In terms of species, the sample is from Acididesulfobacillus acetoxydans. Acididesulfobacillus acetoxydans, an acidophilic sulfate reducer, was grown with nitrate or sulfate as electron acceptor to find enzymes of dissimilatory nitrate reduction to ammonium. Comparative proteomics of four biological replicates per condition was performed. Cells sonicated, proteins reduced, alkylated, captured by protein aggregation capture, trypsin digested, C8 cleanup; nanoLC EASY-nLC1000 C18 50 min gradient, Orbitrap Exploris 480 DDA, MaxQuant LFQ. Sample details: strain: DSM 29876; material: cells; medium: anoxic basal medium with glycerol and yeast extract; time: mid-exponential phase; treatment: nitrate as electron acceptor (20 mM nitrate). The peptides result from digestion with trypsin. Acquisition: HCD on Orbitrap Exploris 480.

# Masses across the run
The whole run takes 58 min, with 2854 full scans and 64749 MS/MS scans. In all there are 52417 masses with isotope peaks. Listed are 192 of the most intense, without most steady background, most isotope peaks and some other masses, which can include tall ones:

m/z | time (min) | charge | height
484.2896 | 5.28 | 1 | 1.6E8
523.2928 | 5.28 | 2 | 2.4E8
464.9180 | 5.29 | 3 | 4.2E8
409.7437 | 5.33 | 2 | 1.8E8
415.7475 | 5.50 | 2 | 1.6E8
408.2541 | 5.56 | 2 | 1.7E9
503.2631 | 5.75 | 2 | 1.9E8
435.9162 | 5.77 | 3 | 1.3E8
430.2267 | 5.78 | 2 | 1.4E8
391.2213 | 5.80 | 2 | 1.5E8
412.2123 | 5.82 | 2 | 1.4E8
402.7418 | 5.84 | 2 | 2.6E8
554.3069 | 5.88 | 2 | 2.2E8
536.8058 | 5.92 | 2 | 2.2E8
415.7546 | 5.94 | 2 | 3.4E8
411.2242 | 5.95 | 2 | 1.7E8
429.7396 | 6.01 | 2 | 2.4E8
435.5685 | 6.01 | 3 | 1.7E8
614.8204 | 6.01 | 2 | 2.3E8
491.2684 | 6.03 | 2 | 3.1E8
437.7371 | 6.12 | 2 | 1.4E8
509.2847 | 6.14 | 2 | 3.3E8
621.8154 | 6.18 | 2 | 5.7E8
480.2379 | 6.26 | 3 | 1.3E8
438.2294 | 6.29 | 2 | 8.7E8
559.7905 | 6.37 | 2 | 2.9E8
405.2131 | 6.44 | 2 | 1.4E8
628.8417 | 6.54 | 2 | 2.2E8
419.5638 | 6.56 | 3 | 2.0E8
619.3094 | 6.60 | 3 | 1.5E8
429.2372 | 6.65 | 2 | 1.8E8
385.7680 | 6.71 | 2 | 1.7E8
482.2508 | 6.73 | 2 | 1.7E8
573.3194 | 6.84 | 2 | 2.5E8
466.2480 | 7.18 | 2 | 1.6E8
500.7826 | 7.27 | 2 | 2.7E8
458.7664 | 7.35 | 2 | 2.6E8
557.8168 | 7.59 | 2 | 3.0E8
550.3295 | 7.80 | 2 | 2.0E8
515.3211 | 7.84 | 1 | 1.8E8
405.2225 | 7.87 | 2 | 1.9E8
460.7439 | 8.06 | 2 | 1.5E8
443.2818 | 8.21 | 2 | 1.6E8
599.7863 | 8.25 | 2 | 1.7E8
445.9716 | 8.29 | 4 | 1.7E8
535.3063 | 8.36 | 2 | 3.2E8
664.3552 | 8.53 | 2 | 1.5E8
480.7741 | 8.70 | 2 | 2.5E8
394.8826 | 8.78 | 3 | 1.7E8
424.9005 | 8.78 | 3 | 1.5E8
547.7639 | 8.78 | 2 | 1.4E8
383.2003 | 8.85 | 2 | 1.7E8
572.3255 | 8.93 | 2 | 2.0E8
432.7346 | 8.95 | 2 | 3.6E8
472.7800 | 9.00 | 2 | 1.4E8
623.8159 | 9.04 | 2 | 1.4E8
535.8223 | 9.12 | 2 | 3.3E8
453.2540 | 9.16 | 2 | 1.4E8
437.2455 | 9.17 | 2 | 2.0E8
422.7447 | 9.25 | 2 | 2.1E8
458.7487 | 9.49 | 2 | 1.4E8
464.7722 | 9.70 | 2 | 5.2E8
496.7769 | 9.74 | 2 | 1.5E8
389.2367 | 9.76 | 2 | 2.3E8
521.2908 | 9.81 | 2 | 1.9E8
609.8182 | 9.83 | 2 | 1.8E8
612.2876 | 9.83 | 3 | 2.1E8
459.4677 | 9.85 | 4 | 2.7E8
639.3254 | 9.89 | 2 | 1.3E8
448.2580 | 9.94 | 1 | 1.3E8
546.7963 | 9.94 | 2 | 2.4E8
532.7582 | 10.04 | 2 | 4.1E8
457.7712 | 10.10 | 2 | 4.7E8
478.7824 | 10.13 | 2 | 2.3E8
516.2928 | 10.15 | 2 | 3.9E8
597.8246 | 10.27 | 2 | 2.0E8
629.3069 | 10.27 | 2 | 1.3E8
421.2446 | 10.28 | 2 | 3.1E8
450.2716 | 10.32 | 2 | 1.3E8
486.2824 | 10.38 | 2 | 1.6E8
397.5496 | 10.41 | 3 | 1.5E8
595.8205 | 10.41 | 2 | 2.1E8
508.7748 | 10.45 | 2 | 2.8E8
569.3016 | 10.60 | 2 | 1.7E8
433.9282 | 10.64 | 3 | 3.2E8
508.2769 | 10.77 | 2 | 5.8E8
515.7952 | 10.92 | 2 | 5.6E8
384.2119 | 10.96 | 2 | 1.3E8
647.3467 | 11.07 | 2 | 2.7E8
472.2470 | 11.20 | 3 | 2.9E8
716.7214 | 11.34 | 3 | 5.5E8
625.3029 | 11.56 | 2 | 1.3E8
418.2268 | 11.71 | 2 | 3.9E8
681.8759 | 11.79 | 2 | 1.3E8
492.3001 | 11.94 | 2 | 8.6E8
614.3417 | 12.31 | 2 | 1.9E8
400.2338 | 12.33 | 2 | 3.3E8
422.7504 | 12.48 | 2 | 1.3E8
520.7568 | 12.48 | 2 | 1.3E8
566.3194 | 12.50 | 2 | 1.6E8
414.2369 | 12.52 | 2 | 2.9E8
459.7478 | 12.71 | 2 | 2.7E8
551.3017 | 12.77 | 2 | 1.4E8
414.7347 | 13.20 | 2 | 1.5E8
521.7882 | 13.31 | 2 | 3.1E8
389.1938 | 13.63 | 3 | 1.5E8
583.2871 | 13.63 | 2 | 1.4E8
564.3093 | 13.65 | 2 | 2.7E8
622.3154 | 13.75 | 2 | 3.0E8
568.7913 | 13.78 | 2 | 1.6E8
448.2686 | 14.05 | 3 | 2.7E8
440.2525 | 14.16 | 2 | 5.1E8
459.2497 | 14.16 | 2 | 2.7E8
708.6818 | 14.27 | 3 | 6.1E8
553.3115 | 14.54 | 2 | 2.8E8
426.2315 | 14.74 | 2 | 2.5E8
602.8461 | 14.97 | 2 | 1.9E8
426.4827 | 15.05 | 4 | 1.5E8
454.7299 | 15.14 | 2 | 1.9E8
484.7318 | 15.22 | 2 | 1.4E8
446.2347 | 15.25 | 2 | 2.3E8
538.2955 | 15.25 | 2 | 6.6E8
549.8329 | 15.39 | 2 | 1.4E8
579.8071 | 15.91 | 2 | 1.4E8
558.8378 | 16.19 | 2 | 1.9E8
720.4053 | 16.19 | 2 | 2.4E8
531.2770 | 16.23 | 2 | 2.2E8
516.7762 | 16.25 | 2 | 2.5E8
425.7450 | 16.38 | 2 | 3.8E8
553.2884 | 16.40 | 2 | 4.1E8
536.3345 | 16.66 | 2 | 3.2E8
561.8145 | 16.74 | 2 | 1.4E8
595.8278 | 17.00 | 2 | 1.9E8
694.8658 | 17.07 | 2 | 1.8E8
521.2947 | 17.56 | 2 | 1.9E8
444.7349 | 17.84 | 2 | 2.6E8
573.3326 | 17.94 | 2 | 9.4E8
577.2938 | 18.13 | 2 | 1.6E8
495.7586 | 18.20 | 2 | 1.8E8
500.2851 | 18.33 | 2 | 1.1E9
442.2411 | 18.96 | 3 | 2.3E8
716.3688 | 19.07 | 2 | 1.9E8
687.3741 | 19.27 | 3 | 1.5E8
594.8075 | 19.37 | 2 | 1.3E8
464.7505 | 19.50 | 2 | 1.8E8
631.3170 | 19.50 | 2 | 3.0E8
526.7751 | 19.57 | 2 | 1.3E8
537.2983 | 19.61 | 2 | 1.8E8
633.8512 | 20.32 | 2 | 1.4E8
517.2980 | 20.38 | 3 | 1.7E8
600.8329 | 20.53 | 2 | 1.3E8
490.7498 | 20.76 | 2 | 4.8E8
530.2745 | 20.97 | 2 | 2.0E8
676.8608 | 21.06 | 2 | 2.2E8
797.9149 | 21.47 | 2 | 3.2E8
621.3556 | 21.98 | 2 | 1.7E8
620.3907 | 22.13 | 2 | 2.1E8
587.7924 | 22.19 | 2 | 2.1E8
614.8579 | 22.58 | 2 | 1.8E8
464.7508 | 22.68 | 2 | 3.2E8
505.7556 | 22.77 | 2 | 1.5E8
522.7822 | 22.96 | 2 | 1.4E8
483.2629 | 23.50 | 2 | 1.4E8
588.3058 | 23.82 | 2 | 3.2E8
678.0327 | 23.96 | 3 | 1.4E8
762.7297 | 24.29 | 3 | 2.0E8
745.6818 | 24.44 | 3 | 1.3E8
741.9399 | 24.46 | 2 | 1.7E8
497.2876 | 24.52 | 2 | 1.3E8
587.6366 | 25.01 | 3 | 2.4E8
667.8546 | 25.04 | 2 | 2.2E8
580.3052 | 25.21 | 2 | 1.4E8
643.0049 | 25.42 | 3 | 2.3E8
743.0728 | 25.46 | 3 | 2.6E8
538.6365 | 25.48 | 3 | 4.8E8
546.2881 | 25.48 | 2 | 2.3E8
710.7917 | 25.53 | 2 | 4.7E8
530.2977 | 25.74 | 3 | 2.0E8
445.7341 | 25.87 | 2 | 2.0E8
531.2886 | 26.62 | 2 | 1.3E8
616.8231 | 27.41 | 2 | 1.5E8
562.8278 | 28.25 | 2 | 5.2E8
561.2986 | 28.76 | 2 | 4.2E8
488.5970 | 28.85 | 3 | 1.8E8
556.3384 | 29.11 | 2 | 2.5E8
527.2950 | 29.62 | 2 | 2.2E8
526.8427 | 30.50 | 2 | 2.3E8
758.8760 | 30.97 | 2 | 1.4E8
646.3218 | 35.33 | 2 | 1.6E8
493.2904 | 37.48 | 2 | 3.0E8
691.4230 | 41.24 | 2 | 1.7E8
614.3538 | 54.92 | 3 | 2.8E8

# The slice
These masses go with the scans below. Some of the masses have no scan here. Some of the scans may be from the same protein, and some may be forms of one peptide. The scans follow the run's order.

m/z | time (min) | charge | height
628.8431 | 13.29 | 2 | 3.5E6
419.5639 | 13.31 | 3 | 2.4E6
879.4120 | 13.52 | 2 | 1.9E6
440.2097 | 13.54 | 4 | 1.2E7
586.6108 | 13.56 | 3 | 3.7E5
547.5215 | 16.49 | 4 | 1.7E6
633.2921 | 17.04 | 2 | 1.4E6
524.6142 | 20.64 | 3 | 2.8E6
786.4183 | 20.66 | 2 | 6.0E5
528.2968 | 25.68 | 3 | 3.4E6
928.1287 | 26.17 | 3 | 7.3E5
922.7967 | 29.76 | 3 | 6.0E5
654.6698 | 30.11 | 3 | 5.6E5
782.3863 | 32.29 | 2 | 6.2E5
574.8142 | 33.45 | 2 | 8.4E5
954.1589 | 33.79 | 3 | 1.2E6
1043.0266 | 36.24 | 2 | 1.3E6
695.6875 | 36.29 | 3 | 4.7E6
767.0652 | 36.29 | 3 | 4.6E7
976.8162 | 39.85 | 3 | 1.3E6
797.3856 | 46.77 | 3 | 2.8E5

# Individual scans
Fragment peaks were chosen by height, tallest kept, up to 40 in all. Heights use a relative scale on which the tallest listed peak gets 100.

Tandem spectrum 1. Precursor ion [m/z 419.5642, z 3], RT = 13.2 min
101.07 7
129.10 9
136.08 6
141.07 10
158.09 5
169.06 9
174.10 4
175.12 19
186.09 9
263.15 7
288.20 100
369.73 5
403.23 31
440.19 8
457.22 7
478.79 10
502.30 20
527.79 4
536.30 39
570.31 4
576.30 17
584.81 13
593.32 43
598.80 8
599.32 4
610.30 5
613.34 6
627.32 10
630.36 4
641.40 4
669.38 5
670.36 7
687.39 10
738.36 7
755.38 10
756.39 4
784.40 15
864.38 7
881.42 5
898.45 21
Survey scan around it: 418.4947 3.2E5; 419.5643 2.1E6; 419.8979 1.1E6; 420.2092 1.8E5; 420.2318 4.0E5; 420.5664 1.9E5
Matched peaks:
288.20 y2
593.32 y10²⁺
536.30 y9²⁺
403.23 y3
502.30 y4
175.12 y1
584.81 y10-NH3²⁺
478.79 y8²⁺
755.38 b7
627.32 b6
687.39 y6
169.06 b2-NH3
186.09 b2
440.19 b4-NH3
738.36 b7-NH3
670.36 y6-NH3
457.22 b4
101.07 immonium Q
613.34 y5-NH3
610.30 b6-NH3
158.09 a2
669.38 y6-H2O
527.79 y9-NH3²⁺
570.31 b5
630.36 y5
Interpretation: ANDRIGQVDLR (99%)
Source protein: Cytochrome-c oxidase (DEACI_0711, A0A8S0WEF1)

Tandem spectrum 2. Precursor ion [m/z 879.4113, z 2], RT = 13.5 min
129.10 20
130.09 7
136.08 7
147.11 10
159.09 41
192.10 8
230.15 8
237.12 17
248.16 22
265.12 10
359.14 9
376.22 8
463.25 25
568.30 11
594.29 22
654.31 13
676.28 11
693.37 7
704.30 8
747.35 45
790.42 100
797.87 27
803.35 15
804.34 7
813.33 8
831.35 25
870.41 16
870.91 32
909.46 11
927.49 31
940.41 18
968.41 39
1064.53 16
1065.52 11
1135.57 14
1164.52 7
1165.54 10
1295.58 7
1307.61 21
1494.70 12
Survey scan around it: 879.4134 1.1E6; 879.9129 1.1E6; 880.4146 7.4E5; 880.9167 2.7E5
Matched peaks:
790.42 y7
747.35 y13²⁺
159.09 immonium W
968.41 b8
870.91 precursor-NH3²⁺
927.49 y8
797.87 y14²⁺
463.25 y4
831.35 b7
594.29 y5
248.16 y2
1307.61 y12
129.10 y1-H2O
940.41 a8
237.12 a2
870.41 precursor-H2O²⁺
1064.53 y9
803.35 a7
1135.57 y10
654.31 y12²⁺
676.28 b6-H2O
909.46 y8-H2O
568.30 y10²⁺
147.11 y1
265.12 b2
359.14 WGD internal
376.22 y3
230.15 y2-H2O
813.33 b7-H2O
136.08 immonium Y
1295.58 b11
1164.52 b10
130.09 y1-NH3
693.37 y6
Interpretation: YTWGDAHHPVMSQTK (99%)
Source protein: Cytochrome-c oxidase (DEACI_0711, A0A8S0WEF1)

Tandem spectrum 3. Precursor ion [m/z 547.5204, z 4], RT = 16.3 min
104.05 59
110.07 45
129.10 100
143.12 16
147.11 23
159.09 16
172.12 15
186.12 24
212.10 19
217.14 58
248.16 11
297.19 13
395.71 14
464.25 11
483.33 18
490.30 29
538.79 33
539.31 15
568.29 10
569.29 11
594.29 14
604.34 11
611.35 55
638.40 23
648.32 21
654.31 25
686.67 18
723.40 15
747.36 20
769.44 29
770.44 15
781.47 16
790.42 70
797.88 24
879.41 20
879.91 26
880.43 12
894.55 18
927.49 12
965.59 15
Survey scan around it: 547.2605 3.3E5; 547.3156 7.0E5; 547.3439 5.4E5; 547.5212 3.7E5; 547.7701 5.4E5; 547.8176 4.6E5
Relative to scan 2, the neutral mass is about 429.24 Da heavier. The peaks in common include scan 2's y2, y5, y7, y8, y10²⁺, y12²⁺, y13²⁺ and y14²⁺.
Matched peaks:
129.10 y1-H2O
790.42 y7
104.05 immonium M
217.14 a2
110.07 immonium H
879.91 y15²⁺ M+1
654.31 y12²⁺
797.88 y14²⁺
186.12 GK internal
147.11 y1
648.32 y17³⁺
747.36 y13²⁺
879.41 y15²⁺
159.09 immonium W
594.29 y5
395.71 y7²⁺
880.43 b7
927.49 y8
464.25 y8²⁺
248.16 y2
568.29 y10²⁺
Interpretation: MLGKYTWGDAHHPVMSQTK (99%)
Source protein: Cytochrome-c oxidase (DEACI_0711, A0A8S0WEF1)
Probable co-eluting peptide: KALGIPPEIR (2+), giving b5 483.33, y5 611.35, y8 894.55, y9 965.59

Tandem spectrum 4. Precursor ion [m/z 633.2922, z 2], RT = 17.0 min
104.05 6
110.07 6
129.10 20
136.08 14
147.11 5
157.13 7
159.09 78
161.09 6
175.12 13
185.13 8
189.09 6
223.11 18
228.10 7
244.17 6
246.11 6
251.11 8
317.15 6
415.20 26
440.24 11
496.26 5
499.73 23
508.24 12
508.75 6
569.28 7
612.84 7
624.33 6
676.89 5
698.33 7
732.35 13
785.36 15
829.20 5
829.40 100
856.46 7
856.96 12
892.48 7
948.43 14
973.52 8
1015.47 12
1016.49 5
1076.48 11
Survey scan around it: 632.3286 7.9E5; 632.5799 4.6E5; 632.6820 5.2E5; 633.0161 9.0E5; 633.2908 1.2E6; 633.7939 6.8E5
Matched peaks:
829.40 y7
159.09 immonium W
415.20 y7²⁺
499.73 y8-NH3²⁺
223.11 a2
136.08 immonium Y
175.12 y1
732.35 y6
508.24 y8²⁺
1015.47 y8
440.24 y4
251.11 b2
569.28 y5
110.07 immonium H
Interpretation: SYWPYEHGAR (99%)
Source protein: GntR bacterial regulatory protein HTH signature (DEACI_0056, A0A8S0X771)

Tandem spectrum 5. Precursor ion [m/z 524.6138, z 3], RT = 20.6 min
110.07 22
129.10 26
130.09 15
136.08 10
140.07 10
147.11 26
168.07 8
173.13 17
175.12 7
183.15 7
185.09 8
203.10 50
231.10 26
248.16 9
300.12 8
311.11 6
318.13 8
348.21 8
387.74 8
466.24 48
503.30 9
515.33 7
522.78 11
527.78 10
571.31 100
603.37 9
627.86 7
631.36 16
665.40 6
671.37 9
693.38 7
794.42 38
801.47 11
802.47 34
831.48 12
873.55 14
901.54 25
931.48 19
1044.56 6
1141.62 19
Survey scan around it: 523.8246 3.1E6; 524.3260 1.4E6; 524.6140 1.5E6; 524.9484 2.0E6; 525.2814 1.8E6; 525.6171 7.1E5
Matched peaks:
571.31 y9²⁺
203.10 a2
466.24 y7²⁺
794.42 y6
231.10 b2
110.07 immonium H
931.48 y7
1141.62 y9
631.36 y5
522.78 y8²⁺
136.08 immonium Y
503.30 y4
671.37 y11²⁺
348.21 PLH internal
300.12 b3-H2O
318.13 b3
627.86 y10²⁺
175.12 y1
1044.56 y8
Interpretation: TESIPLHYQLTNR (99%)
Source protein: GntR bacterial regulatory protein HTH signature (DEACI_0056, A0A8S0X771)

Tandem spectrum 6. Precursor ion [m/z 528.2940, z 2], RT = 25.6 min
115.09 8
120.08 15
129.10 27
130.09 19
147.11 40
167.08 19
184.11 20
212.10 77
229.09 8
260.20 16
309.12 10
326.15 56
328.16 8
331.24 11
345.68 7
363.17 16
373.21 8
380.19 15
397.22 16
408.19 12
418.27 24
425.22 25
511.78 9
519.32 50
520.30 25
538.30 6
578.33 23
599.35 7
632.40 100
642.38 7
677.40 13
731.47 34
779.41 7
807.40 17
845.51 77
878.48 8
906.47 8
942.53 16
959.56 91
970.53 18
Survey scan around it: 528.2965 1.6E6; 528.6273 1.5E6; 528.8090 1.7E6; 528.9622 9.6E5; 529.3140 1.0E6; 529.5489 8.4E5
Matched peaks:
147.11 y1
129.10 y1-H2O
130.09 y1-NH3
260.20 y2
Interpretation: VINEPQDIK (40%)
Source protein: Uroporphyrinogen decarboxylase (URO-D) (DEACI_3301, A0ABM9RH12), if the peptide is right
Probable co-eluting peptide: DRLYTTGVVGFAGVK (3+), giving y6 578.33, y7 677.40, b7 807.40, b8 906.47

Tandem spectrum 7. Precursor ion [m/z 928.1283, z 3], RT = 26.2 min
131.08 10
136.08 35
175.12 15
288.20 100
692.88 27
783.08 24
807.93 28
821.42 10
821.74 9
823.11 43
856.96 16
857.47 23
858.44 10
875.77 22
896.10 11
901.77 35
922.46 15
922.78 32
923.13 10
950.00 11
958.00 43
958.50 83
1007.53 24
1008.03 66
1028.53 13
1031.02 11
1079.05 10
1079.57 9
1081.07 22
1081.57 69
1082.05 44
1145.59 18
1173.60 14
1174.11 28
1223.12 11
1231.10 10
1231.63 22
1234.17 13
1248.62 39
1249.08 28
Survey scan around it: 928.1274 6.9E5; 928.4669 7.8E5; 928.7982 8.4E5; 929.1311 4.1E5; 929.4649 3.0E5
Matched peaks:
288.20 y2
958.50 y16²⁺ M+1
958.00 y16²⁺
136.08 immonium Y
1174.11 y20²⁺ M+1
692.88 y12²⁺
1007.53 y17²⁺
857.47 y15²⁺ M+1
1081.07 y18²⁺
856.96 y15²⁺
175.12 y1
922.46 precursor-NH3³⁺
1173.60 y20²⁺
131.08 a2
1231.10 y21²⁺
Interpretation: GTYDGQFVW(ox)VNDKANDRIGQVDLR (40%)
Source protein: Cytochrome-c oxidase (DEACI_0711, A0A8S0WEF1), if the peptide is right

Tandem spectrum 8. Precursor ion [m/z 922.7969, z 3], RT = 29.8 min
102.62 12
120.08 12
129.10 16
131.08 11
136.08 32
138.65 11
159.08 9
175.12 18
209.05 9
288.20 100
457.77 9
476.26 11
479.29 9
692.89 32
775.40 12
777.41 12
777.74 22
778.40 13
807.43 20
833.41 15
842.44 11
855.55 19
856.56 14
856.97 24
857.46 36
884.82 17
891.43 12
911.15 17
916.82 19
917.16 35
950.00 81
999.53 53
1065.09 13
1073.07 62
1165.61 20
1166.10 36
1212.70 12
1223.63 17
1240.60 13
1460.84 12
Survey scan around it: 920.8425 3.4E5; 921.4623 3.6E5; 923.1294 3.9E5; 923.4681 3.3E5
Matched peaks:
288.20 y2
950.00 y16²⁺
1073.07 y18²⁺
999.53 y17²⁺
1166.10 y20²⁺ M+1
857.46 y15²⁺ M+1
136.08 immonium Y
692.89 y12²⁺
856.97 y15²⁺
1165.61 y20²⁺
807.43 y14²⁺
175.12 y1
120.08 immonium F
131.08 a2
159.08 b2
Interpretation: GTYDGQFVWVNDKANDRIGQVDLR (90%)
Source protein: Cytochrome-c oxidase (DEACI_0711, A0A8S0WEF1)

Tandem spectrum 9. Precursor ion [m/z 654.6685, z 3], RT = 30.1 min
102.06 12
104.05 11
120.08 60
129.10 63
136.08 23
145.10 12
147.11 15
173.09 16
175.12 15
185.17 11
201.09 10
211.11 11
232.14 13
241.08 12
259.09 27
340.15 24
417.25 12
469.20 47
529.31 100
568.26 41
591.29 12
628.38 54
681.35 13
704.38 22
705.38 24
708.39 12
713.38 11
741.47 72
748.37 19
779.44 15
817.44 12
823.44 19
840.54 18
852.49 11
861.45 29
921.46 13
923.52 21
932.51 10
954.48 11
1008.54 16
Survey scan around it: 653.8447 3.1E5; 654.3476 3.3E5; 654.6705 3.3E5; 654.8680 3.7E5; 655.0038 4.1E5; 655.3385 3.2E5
Matched peaks:
129.10 y1-H2O
120.08 immonium F
861.45 b7
136.08 immonium Y
823.44 y7
748.37 b6
147.11 y1
417.25 y4
954.48 y8
104.05 immonium M
Interpretation: FDRDLTLFMDYKAAQK (90%)
Source protein: Cytochrome-c oxidase (DEACI_0711, A0A8S0WEF1)

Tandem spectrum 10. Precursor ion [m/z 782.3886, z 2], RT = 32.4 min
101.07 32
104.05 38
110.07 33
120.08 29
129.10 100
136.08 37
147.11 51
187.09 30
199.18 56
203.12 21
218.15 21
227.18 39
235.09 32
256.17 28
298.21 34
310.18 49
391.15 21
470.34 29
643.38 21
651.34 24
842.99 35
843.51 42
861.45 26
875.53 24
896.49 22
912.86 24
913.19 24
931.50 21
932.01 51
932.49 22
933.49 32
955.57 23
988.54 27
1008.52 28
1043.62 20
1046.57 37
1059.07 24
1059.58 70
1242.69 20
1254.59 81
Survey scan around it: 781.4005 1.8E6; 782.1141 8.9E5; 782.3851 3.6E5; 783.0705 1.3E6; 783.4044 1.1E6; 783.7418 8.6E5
Matched peaks:
129.10 y1-H2O
1254.59 b10
147.11 y1
310.18 y2
104.05 immonium M
136.08 immonium Y
120.08 immonium F
1008.52 b8
861.45 b7
651.34 y10²⁺
Interpretation: FDRDLTLFMDYK (90%)
Source protein: Cytochrome-c oxidase (DEACI_0711, A0A8S0WEF1)

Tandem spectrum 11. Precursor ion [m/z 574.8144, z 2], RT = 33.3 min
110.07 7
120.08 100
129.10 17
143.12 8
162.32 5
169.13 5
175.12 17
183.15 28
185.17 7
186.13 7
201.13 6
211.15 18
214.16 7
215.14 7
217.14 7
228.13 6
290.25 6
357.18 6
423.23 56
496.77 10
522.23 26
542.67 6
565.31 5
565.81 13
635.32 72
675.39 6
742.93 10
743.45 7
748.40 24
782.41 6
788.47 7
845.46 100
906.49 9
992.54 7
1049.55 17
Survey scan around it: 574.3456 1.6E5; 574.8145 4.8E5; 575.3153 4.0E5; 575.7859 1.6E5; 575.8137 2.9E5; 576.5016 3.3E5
Matched peaks:
845.46 y7
120.08 immonium F
635.32 y5
423.23 y7²⁺
183.15 PI-CO internal
522.23 y4
748.40 y6
211.15 PI internal
175.12 y1
129.10 a2
1049.55 y9
565.81 precursor-H2O²⁺
496.77 y8²⁺
992.54 y8
215.14 LT internal
Interpretation: VGFPILTMDR (99%)
Source protein: GntR bacterial regulatory protein HTH signature (DEACI_0056, A0A8S0X771)

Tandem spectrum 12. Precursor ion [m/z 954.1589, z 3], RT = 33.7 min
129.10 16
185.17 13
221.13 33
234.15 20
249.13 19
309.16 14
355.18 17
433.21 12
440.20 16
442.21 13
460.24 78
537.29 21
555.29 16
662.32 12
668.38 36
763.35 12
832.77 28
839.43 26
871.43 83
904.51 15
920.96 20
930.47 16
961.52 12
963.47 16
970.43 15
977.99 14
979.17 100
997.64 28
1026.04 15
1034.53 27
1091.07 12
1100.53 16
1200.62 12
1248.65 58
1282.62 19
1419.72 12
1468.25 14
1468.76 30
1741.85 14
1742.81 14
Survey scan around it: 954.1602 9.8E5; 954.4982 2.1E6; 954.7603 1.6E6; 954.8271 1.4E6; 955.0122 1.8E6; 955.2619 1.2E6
Matched peaks:
871.43 y16²⁺
460.24 y4
221.13 a2
1034.53 y19²⁺
839.43 y16-CH4SO²⁺
234.15 y2
920.96 y17²⁺
249.13 b2
129.10 y1-H2O
963.47 y9
1100.53 y10
1741.85 y16
977.99 y18²⁺
433.21 b4-H2O
1091.07 y20²⁺
662.32 b6-H2O
763.35 y7
Interpretation: TFTTTQILNVPNLM(ox)GLHSLSTDPESK (90%)
Source protein: Cytochrome-c oxidase (DEACI_0711, A0A8S0WEF1)

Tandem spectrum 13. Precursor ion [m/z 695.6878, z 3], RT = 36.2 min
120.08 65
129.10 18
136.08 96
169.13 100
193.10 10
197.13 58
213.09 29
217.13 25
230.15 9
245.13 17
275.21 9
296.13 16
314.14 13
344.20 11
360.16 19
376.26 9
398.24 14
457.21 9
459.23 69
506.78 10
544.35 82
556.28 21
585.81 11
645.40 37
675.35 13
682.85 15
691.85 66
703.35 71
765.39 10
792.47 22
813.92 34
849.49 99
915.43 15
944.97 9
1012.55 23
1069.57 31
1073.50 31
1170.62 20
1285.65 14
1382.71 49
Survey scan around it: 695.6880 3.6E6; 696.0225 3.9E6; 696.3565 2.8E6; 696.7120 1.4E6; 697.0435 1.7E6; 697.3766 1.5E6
Matched peaks:
169.13 a2
849.49 y8
136.08 immonium Y
544.35 y5
703.35 b6
459.23 b4
691.85 y13²⁺
120.08 immonium F
197.13 b2
1382.71 y13
645.40 y6
813.92 y15²⁺
1073.50 b10
1069.57 y10
213.09 DP internal
217.13 PF-CO internal
1012.55 y9
792.47 y7
556.28 b5
1170.62 y11
360.16 FDP internal
129.10 y1-H2O
245.13 PF internal
296.13 PDT-H2O internal
682.85 y13-H2O²⁺
915.43 b8
398.24 PATK internal
1285.65 y12
314.14 PDT internal
675.35 a6
585.81 y11²⁺
344.20 b3
506.78 y9²⁺
765.39 y14²⁺
457.21 DPFP internal
944.97 y17²⁺
275.21 y2
376.26 y3
230.15 TK internal
Interpretation: PVFDPFPDTGYGFTPATKK (99%)
Source protein: Cytochrome-c oxidase (DEACI_0711, A0A8S0WEF1)

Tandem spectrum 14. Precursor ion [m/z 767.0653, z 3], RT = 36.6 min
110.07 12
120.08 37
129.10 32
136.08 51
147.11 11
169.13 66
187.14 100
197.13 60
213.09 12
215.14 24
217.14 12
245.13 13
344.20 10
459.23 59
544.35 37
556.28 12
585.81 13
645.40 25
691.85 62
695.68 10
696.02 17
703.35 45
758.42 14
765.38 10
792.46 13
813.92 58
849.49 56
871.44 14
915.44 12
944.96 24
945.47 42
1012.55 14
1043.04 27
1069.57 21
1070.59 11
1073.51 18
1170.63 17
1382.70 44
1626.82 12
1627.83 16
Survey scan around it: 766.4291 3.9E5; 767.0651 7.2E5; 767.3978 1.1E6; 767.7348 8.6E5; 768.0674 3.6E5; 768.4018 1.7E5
Relative to scan 13, the neutral mass is about 214.13 Da heavier. The two peak together, so the shorter may have broken off the longer in the ion source. Recurring here: scan 13's y10, y11, y11²⁺, y13, y13²⁺, y14²⁺, y15²⁺ and y17²⁺.
Matched peaks:
187.14 a2
691.85 y13²⁺
197.13 b2-H2O
459.23 PVFD internal
813.92 y15²⁺
849.49 y8
136.08 immonium Y
703.35 PVFDPF internal
1382.70 y13
945.47 y17²⁺ M+1
120.08 immonium F
544.35 y5
129.10 y1-H2O
1043.04 y19²⁺
645.40 y6
944.96 y17²⁺
215.14 b2
1069.57 y10
1170.63 y11
696.02 y19³⁺ M+1
1627.83 y15 M+1
1012.55 y9
871.44 y16²⁺
585.81 y11²⁺
245.13 PF internal
792.46 y7
1626.82 y15
213.09 DP internal
556.28 PVFDP internal
217.14 PF-CO internal
147.11 y1
344.20 PVF internal
695.68 y19³⁺
765.38 y14²⁺
Interpretation: TIPVFDPFPDTGYGFTPATKK (99%)
Source protein: Cytochrome-c oxidase (DEACI_0711, A0A8S0WEF1)

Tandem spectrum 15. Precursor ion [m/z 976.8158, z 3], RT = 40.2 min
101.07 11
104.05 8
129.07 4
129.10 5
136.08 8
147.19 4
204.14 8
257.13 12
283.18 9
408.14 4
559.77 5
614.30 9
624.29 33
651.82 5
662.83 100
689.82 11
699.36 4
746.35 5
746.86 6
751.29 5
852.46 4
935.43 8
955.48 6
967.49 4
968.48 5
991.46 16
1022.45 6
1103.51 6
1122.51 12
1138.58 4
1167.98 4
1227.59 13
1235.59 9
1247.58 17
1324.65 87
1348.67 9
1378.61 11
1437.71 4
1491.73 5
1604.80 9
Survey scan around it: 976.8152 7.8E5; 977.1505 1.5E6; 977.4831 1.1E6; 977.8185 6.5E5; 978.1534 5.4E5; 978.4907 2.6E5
Matched peaks:
662.83 y12²⁺
1324.65 y12
624.29 b12²⁺
1247.58 b12
1227.59 y11
257.13 b3
689.82 b13²⁺
1378.61 b13
101.07 a2
614.30 y11²⁺
283.18 PGK internal
1604.80 b15
136.08 immonium Y
104.05 immonium M
204.14 y2
955.48 b10
746.86 b14²⁺ M+1
751.29 PPYDYD internal
129.10 y1-H2O
746.35 b14²⁺
559.77 b11²⁺
1491.73 b14
129.07 b2
852.46 y8
408.14 DYE internal
1437.71 y13
967.49 y9
Interpretation: AGQPGKMGLDYEMLLPPYDYDLASVGK (90%)
Source protein: Cytochrome-c oxidase (DEACI_0711, A0A8S0WEF1)

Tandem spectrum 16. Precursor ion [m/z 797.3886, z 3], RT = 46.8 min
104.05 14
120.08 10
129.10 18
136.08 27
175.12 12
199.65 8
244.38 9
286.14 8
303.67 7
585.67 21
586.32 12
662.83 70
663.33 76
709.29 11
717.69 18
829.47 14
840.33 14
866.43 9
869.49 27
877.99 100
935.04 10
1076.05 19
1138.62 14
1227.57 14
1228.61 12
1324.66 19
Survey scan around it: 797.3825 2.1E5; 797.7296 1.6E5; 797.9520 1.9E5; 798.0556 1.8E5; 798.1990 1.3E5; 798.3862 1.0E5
Against scan 15, this peptide measures about 538.28 Da lighter. Shared peaks include that scan's y12 and y12²⁺. Shifted by that mass: that scan's b12 to 709.29 (b6 here), b13 to 840.33 (b7 here).
Matched peaks:
663.33 y12²⁺ M+1
662.83 y12²⁺
136.08 immonium Y
1324.66 y12
129.10 y1-H2O
104.05 immonium M
840.33 b7
709.29 b6
286.14 GLD internal
Interpretation: MGLDYEMLLPPYDYDLASVGK (60%)
Source protein: Cytochrome-c oxidase (DEACI_0711, A0A8S0WEF1), if the peptide is right

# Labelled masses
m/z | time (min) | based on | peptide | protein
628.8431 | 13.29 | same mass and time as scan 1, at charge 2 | ANDRIGQVDLR | Cytochrome-c oxidase (A0A8S0WEF1)
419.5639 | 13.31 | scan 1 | ANDRIGQVDLR | Cytochrome-c oxidase (A0A8S0WEF1)
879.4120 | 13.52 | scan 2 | YTWGDAHHPVMSQTK | Cytochrome-c oxidase (A0A8S0WEF1)
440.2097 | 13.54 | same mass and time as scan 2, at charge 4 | YTWGDAHHPVMSQTK | Cytochrome-c oxidase (A0A8S0WEF1)
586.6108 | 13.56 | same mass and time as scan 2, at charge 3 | YTWGDAHHPVMSQTK | Cytochrome-c oxidase (A0A8S0WEF1)
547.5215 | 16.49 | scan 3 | MLGKYTWGDAHHPVMSQTK | Cytochrome-c oxidase (A0A8S0WEF1)
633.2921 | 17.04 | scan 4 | SYWPYEHGAR | GntR bacterial regulatory protein HTH signature (A0A8S0X771)
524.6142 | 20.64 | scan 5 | TESIPLHYQLTNR | GntR bacterial regulatory protein HTH signature (A0A8S0X771)
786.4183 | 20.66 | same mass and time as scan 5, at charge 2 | TESIPLHYQLTNR | GntR bacterial regulatory protein HTH signature (A0A8S0X771)
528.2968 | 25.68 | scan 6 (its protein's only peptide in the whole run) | VINEPQDIK (only a guess) | Uroporphyrinogen decarboxylase (URO-D) (A0ABM9RH12), if the peptide is right (rests on one peptide)
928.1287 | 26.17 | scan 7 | GTYDGQFVW(ox)VNDKANDRIGQVDLR (only a guess) | Cytochrome-c oxidase (A0A8S0WEF1), if the peptide is right
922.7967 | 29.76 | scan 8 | GTYDGQFVWVNDKANDRIGQVDLR | Cytochrome-c oxidase (A0A8S0WEF1)
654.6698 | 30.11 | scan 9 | FDRDLTLFMDYKAAQK | Cytochrome-c oxidase (A0A8S0WEF1)
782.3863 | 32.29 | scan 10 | FDRDLTLFMDYK | Cytochrome-c oxidase (A0A8S0WEF1)
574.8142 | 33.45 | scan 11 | VGFPILTMDR | GntR bacterial regulatory protein HTH signature (A0A8S0X771)
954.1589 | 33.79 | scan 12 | TFTTTQILNVPNLM(ox)GLHSLSTDPESK | Cytochrome-c oxidase (A0A8S0WEF1)
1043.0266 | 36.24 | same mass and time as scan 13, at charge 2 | PVFDPFPDTGYGFTPATKK | Cytochrome-c oxidase (A0A8S0WEF1)
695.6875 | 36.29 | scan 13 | PVFDPFPDTGYGFTPATKK | Cytochrome-c oxidase (A0A8S0WEF1)
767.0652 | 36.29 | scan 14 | TIPVFDPFPDTGYGFTPATKK | Cytochrome-c oxidase (A0A8S0WEF1)
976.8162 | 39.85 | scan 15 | AGQPGKMGLDYEMLLPPYDYDLASVGK | Cytochrome-c oxidase (A0A8S0WEF1)
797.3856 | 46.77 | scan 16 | MGLDYEMLLPPYDYDLASVGK (uncertain) | Cytochrome-c oxidase (A0A8S0WEF1), if the peptide is right

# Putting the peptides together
- Scans 1, 2, 3, 8, 9, 10, 12, 13, 14 and 15: 10 peptides of Cytochrome-c oxidase (DEACI_0711, A0A8S0WEF1). These scans cover residues 83-172, 217-243 and 271-286 of its 627 residues. Scans 7 and 16 may belong here too.
- Scans 4, 5 and 11: 3 peptides of GntR bacterial regulatory protein HTH signature (DEACI_0056, A0A8S0X771). These scans cover residues 5-17, 149-158 and 205-214 of its 255 residues.